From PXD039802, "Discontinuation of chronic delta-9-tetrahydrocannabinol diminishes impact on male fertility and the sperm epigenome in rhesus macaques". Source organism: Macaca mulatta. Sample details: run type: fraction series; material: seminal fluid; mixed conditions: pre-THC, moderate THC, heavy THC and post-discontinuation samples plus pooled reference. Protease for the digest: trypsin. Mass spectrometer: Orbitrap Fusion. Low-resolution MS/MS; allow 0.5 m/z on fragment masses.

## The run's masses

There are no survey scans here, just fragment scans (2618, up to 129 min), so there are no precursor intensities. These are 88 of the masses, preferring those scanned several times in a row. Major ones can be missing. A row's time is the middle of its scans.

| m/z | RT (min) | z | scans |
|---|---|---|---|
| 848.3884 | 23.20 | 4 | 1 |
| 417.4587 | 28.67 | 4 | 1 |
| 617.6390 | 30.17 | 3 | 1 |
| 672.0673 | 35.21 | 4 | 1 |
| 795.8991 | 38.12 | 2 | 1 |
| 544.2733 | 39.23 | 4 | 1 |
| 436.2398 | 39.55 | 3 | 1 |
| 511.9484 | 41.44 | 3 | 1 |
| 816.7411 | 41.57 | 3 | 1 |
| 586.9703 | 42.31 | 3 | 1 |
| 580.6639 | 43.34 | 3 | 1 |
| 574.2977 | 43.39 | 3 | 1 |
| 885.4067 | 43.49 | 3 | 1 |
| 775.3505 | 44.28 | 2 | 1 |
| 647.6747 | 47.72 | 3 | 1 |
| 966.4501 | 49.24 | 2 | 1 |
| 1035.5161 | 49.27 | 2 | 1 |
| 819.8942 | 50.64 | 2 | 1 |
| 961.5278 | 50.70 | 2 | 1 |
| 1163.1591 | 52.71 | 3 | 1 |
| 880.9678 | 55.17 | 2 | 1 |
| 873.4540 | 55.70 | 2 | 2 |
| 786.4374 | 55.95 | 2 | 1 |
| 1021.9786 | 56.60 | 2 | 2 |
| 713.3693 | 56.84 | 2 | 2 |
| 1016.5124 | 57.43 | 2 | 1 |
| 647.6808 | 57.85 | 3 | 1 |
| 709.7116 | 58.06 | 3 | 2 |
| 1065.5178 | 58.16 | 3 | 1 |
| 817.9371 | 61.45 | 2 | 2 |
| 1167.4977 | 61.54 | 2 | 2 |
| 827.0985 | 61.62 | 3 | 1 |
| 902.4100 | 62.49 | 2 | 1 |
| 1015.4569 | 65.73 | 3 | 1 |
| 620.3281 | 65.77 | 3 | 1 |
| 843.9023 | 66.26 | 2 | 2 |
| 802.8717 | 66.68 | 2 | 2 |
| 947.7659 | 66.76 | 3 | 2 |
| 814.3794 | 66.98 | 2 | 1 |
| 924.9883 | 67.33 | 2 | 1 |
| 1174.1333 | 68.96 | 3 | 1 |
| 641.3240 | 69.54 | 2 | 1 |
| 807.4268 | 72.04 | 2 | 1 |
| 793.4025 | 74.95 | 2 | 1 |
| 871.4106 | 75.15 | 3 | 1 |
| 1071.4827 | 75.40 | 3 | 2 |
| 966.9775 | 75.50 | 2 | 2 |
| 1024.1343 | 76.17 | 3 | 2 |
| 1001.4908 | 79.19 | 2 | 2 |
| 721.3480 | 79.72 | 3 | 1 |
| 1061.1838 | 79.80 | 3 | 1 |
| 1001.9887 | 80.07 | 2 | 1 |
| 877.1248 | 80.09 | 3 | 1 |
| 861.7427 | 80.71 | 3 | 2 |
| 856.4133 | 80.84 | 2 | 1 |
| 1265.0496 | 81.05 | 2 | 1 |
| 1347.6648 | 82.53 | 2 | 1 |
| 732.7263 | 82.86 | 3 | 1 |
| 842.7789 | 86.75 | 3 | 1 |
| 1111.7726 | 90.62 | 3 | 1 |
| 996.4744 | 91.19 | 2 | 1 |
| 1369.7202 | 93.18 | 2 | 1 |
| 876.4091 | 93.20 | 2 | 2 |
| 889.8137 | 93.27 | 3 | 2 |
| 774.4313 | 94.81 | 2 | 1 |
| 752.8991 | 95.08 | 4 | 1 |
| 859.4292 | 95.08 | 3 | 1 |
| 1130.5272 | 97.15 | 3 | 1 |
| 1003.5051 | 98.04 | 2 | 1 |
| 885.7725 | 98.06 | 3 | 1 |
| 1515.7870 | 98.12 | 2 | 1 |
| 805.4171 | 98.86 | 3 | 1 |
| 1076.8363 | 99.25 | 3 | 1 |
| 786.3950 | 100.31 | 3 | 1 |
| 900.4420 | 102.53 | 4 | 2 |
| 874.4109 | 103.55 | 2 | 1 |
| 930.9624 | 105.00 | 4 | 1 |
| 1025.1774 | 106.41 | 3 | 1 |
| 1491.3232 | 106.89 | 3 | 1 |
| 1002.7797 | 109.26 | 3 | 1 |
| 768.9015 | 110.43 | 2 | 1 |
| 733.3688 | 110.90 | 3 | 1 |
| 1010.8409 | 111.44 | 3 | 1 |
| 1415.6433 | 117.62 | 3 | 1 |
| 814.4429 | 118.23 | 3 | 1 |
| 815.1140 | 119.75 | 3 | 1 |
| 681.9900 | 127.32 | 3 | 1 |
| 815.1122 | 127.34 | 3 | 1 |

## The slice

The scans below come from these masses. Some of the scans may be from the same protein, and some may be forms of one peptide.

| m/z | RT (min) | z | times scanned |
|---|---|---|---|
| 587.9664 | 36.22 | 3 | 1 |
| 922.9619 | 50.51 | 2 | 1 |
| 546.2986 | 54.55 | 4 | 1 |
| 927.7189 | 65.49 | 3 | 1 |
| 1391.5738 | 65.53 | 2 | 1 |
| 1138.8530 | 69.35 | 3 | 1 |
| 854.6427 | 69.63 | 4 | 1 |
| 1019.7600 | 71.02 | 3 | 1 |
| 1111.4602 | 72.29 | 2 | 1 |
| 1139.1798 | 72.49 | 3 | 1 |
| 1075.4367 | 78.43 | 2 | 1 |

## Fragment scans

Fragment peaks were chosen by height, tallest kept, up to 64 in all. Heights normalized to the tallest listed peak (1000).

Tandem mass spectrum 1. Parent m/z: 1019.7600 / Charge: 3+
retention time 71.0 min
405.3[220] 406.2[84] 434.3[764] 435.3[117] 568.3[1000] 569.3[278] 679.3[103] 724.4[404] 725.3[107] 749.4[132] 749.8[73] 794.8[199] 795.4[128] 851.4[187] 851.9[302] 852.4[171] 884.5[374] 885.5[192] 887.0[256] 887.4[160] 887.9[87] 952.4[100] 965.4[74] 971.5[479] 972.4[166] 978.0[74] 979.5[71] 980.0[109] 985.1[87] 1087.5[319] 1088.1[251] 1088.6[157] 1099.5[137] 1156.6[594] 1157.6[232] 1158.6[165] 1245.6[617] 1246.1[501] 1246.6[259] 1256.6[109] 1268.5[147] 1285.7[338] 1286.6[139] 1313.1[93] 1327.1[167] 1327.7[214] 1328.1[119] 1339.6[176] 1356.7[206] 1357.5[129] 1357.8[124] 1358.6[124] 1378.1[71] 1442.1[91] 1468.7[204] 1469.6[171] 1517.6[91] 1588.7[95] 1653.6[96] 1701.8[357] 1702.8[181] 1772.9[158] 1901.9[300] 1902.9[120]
Matched peaks: 405.3 = y3; 406.2 = y3 isotope; 434.3 = b1; 435.3 = b1 isotope; 568.3 = y4; 569.3 = y4 isotope; 724.4 = y6; 725.3 = y6 isotope; 794.8 = b11^2+; 851.4 = b12^2+ or y15^2+; 884.5 = y7; 885.5 = y7 isotope; 887.0 = b13^2+; 965.4 = b6; 971.5 = y8; 972.4 = y8 isotope; 980.0 = b15^2+; 1087.5 = b17^2+; 1099.5 = y9; 1156.6 = y10; 1157.6 = y10 isotope; 1245.6 = b20^2+; 1256.6 = b8; 1268.5 = y11-NH3; 1285.7 = y11; 1286.6 = y11 isotope; 1327.1 = b21^2+; 1339.6 = b9-H2O; 1356.7 = y12; 1357.5 = y12 isotope; 1442.1 = b23^2+; 1517.6 = b10; 1588.7 = b11; 1701.8 = b12; 1702.8 = b12 isotope; 1772.9 = b13; 1901.9 = b14; 1902.9 = b14 isotope
Best candidate: [TMTpro]-EPGC[Carbamidomethyl]GC[Carbamidomethyl]C[Carbamidomethyl]MTC[Carbamidomethyl]ALAEGQSC[Carbamidomethyl]GVYTER (99%)
Source protein: Insulin-like growth factor-binding protein 5 (IGFBP5, F6YKJ0)

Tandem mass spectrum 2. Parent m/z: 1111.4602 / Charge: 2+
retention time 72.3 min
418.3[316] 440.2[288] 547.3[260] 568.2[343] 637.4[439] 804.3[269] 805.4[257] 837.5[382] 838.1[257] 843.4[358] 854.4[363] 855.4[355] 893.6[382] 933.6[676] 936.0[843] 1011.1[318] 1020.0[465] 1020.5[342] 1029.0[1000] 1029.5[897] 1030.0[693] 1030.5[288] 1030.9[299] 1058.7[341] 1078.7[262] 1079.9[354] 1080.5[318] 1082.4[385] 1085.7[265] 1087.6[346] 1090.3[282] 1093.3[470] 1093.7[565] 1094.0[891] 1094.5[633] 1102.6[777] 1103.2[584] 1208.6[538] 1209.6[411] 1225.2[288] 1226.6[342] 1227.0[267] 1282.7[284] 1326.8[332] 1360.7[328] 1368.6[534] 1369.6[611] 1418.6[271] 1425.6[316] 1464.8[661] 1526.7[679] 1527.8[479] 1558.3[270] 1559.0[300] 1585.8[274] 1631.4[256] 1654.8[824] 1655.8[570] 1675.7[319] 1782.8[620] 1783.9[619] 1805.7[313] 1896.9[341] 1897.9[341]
Matched peaks: 418.3 = b1; 440.2 = y3; 547.3 = b2; 568.2 = y4; 854.4 = y7; 933.6 = b6; 1093.7 = b7; 1102.6 = prec-H2O^2+; 1208.6 = b8; 1209.6 = b8 isotope; 1368.6 = b9; 1418.6 = y11; 1425.6 = b10; 1526.7 = b11; 1527.8 = b11 isotope; 1654.8 = b12; 1655.8 = b12 isotope; 1675.7 = y14; 1782.8 = b13; 1783.9 = b13 isotope; 1896.9 = b14; 1897.9 = b14 isotope
Best candidate: [TMTpro]-LEAGEEC[Carbamidomethyl]DC[Carbamidomethyl]GTQQNC[Carbamidomethyl]F (99%)
Source protein: Disintegrin and metalloproteinase domain-containing protein 2 (ADAM2, F7HJK0)

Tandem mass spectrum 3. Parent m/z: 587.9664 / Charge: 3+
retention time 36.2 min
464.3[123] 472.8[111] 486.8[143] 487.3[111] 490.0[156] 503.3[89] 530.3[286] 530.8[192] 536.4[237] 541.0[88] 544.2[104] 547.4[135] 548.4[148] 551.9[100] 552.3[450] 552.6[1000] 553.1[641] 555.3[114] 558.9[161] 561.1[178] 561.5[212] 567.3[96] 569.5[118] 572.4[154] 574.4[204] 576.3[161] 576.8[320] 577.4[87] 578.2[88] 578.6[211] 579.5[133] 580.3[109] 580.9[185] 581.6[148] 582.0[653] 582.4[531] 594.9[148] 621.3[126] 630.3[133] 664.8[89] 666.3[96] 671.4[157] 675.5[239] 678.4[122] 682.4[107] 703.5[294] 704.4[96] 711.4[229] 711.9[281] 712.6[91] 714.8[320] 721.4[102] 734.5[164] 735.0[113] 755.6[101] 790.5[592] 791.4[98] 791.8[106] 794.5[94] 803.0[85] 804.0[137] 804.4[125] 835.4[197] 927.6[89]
Matched peaks: 464.3 = y8^2+; 503.3 = y4; 530.3 = b6^2+; 547.4 = b2; 574.4 = y5; 582.0 = prec-H2O^3+; 594.9 = b7^2+; 630.3 = b8^2+; 675.5 = b3; 703.5 = y6; 704.4 = y6 isotope; 790.5 = y7; 791.4 = y7 isotope; 794.5 = b11^2+; 835.4 = b4; 927.6 = y8
Best candidate: [TMTpro]-LEQC[Carbamidomethyl]HSEASLQR (99%)
Source protein: Acrosin-binding protein (EGK_03281, A0A8J8Y1G7)

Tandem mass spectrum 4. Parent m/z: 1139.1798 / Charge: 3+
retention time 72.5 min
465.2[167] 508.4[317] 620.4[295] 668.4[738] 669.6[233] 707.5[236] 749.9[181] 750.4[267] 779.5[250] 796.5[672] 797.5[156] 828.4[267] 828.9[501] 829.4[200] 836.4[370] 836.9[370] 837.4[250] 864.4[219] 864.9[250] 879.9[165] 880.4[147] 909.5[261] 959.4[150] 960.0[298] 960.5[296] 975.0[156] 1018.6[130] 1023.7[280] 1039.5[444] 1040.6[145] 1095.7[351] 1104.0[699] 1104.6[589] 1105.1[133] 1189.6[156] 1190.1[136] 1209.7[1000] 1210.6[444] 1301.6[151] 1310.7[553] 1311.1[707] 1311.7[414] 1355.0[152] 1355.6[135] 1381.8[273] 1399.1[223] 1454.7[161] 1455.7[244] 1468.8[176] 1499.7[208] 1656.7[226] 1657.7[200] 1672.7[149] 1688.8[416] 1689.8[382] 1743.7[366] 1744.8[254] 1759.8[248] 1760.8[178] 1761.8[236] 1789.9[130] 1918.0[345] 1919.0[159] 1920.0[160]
Matched peaks: 508.4 = y2; 620.4 = b3; 668.4 = y3; 669.6 = y3 isotope; 707.5 = b4; 749.9 = y10^2+; 779.5 = y4-NH3; 796.5 = y4; 797.5 = y4 isotope; 864.9 = y12^2+; 909.5 = y5; 959.4 = b16^2+; 975.0 = y14^2+; 1018.6 = y15^2+; 1023.7 = y6; 1039.5 = b17^2+; 1095.7 = b8; 1104.0 = b18^2+; 1104.6 = y17^2+; 1189.6 = y19^2+; 1209.7 = y8; 1210.6 = y8 isotope; 1301.6 = b22-H2O^2+; 1310.7 = b22^2+; 1355.0 = y22^2+; 1399.1 = y23^2+; 1454.7 = b24^2+; 1918.0 = b16; 1919.0 = b16 isotope
Best candidate: [TMTpro]-TDVSGNC[Carbamidomethyl]GIGDSGYTQ[Deamidated]C[Carbamidomethyl]EADNLQC[Carbamidomethyl]GK[TMTpro] (65%)
Source protein: Disintegrin and metalloproteinase domain-containing protein 2 (ADAM2, F7HJK0), if the peptide is right

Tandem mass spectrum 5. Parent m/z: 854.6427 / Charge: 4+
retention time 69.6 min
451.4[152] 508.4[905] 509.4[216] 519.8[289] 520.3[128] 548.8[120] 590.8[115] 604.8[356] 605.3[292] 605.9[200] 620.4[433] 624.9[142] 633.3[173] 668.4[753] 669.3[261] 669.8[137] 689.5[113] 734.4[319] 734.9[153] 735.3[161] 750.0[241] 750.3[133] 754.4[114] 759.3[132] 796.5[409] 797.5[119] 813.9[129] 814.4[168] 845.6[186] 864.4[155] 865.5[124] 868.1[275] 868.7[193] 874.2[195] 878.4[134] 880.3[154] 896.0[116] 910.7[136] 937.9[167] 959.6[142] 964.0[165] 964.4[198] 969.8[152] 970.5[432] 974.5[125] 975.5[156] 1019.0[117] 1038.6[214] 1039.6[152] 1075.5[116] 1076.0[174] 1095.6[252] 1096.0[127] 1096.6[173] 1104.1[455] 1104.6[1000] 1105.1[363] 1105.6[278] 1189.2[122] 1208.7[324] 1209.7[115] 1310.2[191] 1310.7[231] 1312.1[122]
Matched peaks: 451.4 = y1; 508.4 = y2; 509.4 = y2 isotope; 620.4 = b3; 668.4 = y3; 669.3 = y3 isotope; 689.5 = b4-H2O; 734.4 = b12^2+; 750.0 = y10^2+; 796.5 = y4; 797.5 = y4 isotope; 813.9 = y11^2+; 864.4 = y12^2+; 878.4 = b6; 974.5 = y14^2+; 1038.6 = b7; 1039.6 = b7 isotope; 1075.5 = y16^2+; 1095.6 = b8; 1189.2 = y19^2+; 1208.7 = b9; 1209.7 = y8; 1310.2 = b22^2+
Best candidate: [TMTpro]-TDVSGNC[Carbamidomethyl]GIGDSGYTQC[Carbamidomethyl]EADNLQC[Carbamidomethyl]GK[TMTpro] at M+1 (95%)
Source protein: Disintegrin and metalloproteinase domain-containing protein 2 (ADAM2, F7HJK0)

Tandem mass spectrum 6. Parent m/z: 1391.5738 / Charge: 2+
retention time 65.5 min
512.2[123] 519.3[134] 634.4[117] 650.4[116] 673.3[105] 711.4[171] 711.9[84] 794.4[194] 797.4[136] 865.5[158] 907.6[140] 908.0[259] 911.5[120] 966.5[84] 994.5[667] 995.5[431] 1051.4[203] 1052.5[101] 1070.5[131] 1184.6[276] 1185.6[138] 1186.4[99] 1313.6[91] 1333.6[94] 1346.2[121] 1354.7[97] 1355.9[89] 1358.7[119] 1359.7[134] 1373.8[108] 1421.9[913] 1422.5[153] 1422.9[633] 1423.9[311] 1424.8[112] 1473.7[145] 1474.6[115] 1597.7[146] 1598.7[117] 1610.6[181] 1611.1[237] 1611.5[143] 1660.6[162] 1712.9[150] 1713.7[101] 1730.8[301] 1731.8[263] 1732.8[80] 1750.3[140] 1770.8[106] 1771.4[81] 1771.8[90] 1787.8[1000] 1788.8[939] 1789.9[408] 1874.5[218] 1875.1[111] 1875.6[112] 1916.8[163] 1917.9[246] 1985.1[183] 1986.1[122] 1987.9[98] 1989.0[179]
Matched peaks: 519.3 = y4; 634.4 = b4; 650.4 = y5; 794.4 = b5; 797.4 = y6; 865.5 = b6; 966.5 = a7; 994.5 = b7; 995.5 = b7 isotope; 1051.4 = b8; 1070.5 = y8; 1184.6 = y9; 1185.6 = y9 isotope; 1313.6 = y10; 1473.7 = y11; 1474.6 = y11 isotope; 1597.7 = b12; 1598.7 = b12 isotope; 1730.8 = y13; 1731.8 = y13 isotope; 1770.8 = y14-NH3; 1787.8 = y14; 1788.8 = y14 isotope; 1916.8 = y15; 1987.9 = y16
Best candidate: [TMTpro]-AGSNC[Carbamidomethyl]AEGPC[Carbamidomethyl]C[Carbamidomethyl]ENC[Carbamidomethyl]LFMSQER at M+1 (85%); [TMTpro]-AGSNC[Carbamidomethyl]AEGPC[Carbamidomethyl]C[Carbamidomethyl]EN[Deamidated]C[Carbamidomethyl]LFMSQER (10%)
Either deamidation, or the instrument picked a heavier isotope.
Source protein: Disintegrin and metalloproteinase domain-containing protein 2 (ADAM2, F7HJK0)

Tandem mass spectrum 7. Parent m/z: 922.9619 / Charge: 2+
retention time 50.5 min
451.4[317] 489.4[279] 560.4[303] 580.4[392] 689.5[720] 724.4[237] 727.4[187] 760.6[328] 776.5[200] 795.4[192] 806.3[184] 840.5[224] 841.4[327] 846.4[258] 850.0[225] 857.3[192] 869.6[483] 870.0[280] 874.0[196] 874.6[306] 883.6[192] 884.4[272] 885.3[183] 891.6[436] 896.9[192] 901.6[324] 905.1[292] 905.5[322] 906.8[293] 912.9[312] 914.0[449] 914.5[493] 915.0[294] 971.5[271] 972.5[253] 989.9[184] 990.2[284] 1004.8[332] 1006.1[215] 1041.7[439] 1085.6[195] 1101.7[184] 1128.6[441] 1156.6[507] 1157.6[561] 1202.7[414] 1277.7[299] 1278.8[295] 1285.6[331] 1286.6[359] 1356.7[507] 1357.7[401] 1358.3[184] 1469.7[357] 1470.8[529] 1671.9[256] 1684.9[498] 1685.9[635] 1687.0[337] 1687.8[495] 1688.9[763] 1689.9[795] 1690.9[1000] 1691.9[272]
Against scan 1, this peptide measures about 1212.35 Da lighter. Recurring here: scan 1's y6, y7, y8, y10, y11 and y12. Moved by the same mass: that scan's b12 to 489.4 (b2 here), b13 to 560.4 (b3 here), b14 to 689.5 (b4 here).
Matched peaks: 489.4 = b2; 560.4 = b3; 689.5 = b4; 724.4 = y6; 874.6 = b6; 884.4 = y7; 885.3 = y7 isotope; 914.0 = prec-H2O^2+; 971.5 = y8; 1156.6 = y10; 1277.7 = b10; 1278.8 = b10 isotope; 1285.6 = y11; 1356.7 = y12; 1357.7 = y12 isotope; 1469.7 = y13
Best candidate: [TMTpro]-ALAEGQSC[Carbamidomethyl]GVYTER (99%)
Source protein: Insulin-like growth factor-binding protein 5 (IGFBP5, F6YKJ0)

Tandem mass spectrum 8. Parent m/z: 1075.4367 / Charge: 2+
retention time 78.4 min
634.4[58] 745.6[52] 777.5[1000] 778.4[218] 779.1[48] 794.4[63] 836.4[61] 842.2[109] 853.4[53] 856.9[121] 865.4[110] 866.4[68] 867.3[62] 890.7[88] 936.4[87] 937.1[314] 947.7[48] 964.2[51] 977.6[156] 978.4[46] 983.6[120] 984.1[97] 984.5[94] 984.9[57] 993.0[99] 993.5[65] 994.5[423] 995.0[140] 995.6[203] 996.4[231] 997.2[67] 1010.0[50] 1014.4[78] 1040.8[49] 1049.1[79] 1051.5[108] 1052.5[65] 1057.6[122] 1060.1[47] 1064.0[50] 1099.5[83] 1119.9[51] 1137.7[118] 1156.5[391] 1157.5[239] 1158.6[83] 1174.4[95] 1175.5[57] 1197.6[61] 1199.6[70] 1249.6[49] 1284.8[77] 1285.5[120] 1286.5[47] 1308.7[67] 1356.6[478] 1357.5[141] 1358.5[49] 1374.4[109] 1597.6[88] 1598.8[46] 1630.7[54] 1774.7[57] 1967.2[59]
Matched peaks: 634.4 = b4; 777.5 = b5-NH3; 778.4 = b5-NH3 isotope; 794.4 = b5; 842.2 = y6; 865.4 = b6; 866.4 = b6 isotope; 977.6 = b7-NH3; 994.5 = b7; 1051.5 = b8; 1052.5 = b8 isotope; 1099.5 = y8; 1156.5 = y9; 1157.5 = y9 isotope; 1285.5 = y10; 1286.5 = y10 isotope; 1308.7 = b10; 1356.6 = y11; 1357.5 = y11 isotope; 1597.6 = b12; 1598.8 = b12 isotope; 1630.7 = y13; 1774.7 = y15
Best candidate: [TMTpro]-AGSNC[Carbamidomethyl]AEGPC[Carbamidomethyl]C[Carbamidomethyl]ENC[Carbamidomethyl]LF (99%)
Source protein: Disintegrin and metalloproteinase domain-containing protein 2 (ADAM2, F7HJK0)

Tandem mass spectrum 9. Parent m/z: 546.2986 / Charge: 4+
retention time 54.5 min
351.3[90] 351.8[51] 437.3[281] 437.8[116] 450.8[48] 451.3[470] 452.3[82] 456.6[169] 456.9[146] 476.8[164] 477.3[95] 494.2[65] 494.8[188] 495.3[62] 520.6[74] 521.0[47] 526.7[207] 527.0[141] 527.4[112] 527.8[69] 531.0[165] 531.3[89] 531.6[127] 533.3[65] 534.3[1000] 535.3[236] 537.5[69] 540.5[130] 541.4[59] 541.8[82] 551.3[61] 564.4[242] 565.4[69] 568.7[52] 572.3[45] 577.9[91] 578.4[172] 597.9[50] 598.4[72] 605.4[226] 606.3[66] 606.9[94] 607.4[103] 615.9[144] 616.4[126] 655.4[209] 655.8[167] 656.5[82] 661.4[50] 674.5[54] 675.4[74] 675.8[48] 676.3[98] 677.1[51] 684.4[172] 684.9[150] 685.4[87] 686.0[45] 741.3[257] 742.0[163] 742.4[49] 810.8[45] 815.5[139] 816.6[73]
Matched peaks: 451.3 = y1; 452.3 = y1 isotope; 476.8 = b6^2+; 534.3 = b2; 535.3 = b2 isotope; 551.3 = y7^2+; 564.4 = y2; 565.4 = y2 isotope; 597.9 = b8^2+; 605.4 = b3; 606.3 = b3 isotope; 615.9 = y8^2+; 655.4 = b9^2+; 741.3 = b11^2+ or y10^2+; 815.5 = b5
Best candidate: [TMTpro]-NDAPLHEIN[Deamidated]GDHLK[TMTpro] (95%)
Source protein: Glypican-4 (GPC4, G7NRL5)

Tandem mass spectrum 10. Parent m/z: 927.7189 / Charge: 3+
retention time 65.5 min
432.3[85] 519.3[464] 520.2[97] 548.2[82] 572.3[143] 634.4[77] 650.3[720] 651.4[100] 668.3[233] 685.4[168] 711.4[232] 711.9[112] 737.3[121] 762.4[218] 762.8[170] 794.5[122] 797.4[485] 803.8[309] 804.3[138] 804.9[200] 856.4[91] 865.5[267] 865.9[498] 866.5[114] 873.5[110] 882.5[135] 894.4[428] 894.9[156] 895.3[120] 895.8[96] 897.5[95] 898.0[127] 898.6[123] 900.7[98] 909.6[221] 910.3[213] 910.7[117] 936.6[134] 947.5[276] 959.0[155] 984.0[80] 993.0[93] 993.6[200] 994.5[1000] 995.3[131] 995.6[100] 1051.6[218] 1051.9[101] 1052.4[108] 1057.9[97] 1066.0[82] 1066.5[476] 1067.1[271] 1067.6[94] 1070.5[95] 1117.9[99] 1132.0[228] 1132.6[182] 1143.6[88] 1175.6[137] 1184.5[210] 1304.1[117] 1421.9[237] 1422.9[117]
Relative to scan 8, the neutral mass is about 631.28 Da heavier. Shared peaks include that scan's b4, b5, b6 and b8.
Matched peaks: 432.3 = y3; 519.3 = y4; 520.2 = y4 isotope; 634.4 = b4; 650.3 = y5; 651.4 = y5 isotope; 737.3 = y11^2+; 794.5 = b5; 797.4 = y6; 856.4 = b13^2+; 865.5 = b6; 865.9 = y13^2+; 894.4 = y14^2+; 936.6 = b14^2+; 959.0 = y15^2+; 984.0 = b15-H2O^2+; 993.0 = b15^2+; 994.5 = b7 or y16^2+; 1051.6 = b8; 1066.5 = b16^2+; 1070.5 = y8; 1184.5 = y9; 1304.1 = b20^2+
Best candidate: [TMTpro]-AGSNC[Carbamidomethyl]AEGPC[Carbamidomethyl]C[Carbamidomethyl]ENC[Carbamidomethyl]LFMSQER (99%)
Source protein: Disintegrin and metalloproteinase domain-containing protein 2 (ADAM2, F7HJK0)

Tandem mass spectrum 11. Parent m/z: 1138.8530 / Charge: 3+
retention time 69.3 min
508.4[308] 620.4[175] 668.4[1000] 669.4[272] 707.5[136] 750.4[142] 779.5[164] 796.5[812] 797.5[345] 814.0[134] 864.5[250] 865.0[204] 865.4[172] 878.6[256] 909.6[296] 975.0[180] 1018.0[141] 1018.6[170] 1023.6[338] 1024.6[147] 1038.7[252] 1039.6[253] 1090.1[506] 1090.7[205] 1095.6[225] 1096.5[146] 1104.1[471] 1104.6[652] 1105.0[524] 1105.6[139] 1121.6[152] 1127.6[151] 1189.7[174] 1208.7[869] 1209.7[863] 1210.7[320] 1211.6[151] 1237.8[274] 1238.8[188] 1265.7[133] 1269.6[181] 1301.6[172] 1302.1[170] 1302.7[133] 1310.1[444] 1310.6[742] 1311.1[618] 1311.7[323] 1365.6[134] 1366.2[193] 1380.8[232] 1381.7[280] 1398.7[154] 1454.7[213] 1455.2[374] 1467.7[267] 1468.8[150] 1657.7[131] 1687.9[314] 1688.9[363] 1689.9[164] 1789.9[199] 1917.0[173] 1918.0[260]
Matched peaks: 508.4 = y2; 620.4 = b3; 668.4 = y3; 669.4 = y3 isotope; 707.5 = b4; 779.5 = y4-NH3; 796.5 = y4; 797.5 = y4 isotope; 814.0 = y11^2+; 864.5 = y12^2+; 878.6 = b6; 909.6 = y5; 1018.0 = y15^2+; 1023.6 = y6; 1024.6 = y6 isotope; 1038.7 = b7; 1095.6 = b8; 1096.5 = b8 isotope; 1121.6 = y7-NH3; 1208.7 = b9; 1209.7 = y8; 1210.7 = y8 isotope; 1265.7 = b10; 1310.1 = b22^2+; 1380.8 = b11; 1467.7 = b12; 1468.8 = b12 isotope; 1687.9 = b14; 1688.9 = b14 isotope; 1917.0 = b16
Best candidate: [TMTpro]-TDVSGNC[Carbamidomethyl]GIGDSGYTQC[Carbamidomethyl]EADNLQC[Carbamidomethyl]GK[TMTpro] (99%)
Source protein: Disintegrin and metalloproteinase domain-containing protein 2 (ADAM2, F7HJK0)

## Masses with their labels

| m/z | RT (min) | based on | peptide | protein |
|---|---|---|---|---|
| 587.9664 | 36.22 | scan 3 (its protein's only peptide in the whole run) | [TMTpro]-LEQC[Carbamidomethyl]HSEASLQR | Acrosin-binding protein (A0A8J8Y1G7) (rests on one peptide) |
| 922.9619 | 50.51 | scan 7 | [TMTpro]-ALAEGQSC[Carbamidomethyl]GVYTER | IGFBP5 |
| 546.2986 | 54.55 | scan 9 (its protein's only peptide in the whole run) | [TMTpro]-NDAPLHEIN[Deamidated]GDHLK[TMTpro] | GPC4 (rests on one peptide) |
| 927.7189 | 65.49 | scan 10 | [TMTpro]-AGSNC[Carbamidomethyl]AEGPC[Carbamidomethyl]C[Carbamidomethyl]ENC[Carbamidomethyl]LFMSQER | ADAM2 |
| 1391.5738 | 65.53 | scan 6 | [TMTpro]-AGSNC[Carbamidomethyl]AEGPC[Carbamidomethyl]C[Carbamidomethyl]ENC[Carbamidomethyl]LFMSQER at M+1 | ADAM2 |
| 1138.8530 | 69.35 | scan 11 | [TMTpro]-TDVSGNC[Carbamidomethyl]GIGDSGYTQC[Carbamidomethyl]EADNLQC[Carbamidomethyl]GK[TMTpro] | ADAM2 |
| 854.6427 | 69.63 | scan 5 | [TMTpro]-TDVSGNC[Carbamidomethyl]GIGDSGYTQC[Carbamidomethyl]EADNLQC[Carbamidomethyl]GK[TMTpro] at M+1 | ADAM2 |
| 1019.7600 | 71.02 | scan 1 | [TMTpro]-EPGC[Carbamidomethyl]GC[Carbamidomethyl]C[Carbamidomethyl]MTC[Carbamidomethyl]ALAEGQSC[Carbamidomethyl]GVYTER | IGFBP5 |
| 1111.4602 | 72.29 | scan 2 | [TMTpro]-LEAGEEC[Carbamidomethyl]DC[Carbamidomethyl]GTQQNC[Carbamidomethyl]F | ADAM2 |
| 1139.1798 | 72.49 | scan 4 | [TMTpro]-TDVSGNC[Carbamidomethyl]GIGDSGYTQ[Deamidated]C[Carbamidomethyl]EADNLQC[Carbamidomethyl]GK[TMTpro] (uncertain) | ADAM2, if the peptide is right |
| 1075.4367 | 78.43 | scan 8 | [TMTpro]-AGSNC[Carbamidomethyl]AEGPC[Carbamidomethyl]C[Carbamidomethyl]ENC[Carbamidomethyl]LF | ADAM2 |

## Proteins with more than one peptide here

- Scans 1 and 7: 2 peptides of Insulin-like growth factor-binding protein 5 (IGFBP5, F6YKJ0). These scans cover residues 50-73 of its 272 residues.
- Scans 2, 5, 6, 8, 10 and 11: 4 peptides of Disintegrin and metalloproteinase domain-containing protein 2 (ADAM2, F7HJK0). These scans cover residues 392-407, 423-443 and 519-544 of its 735 residues. Scan 4 may belong here too.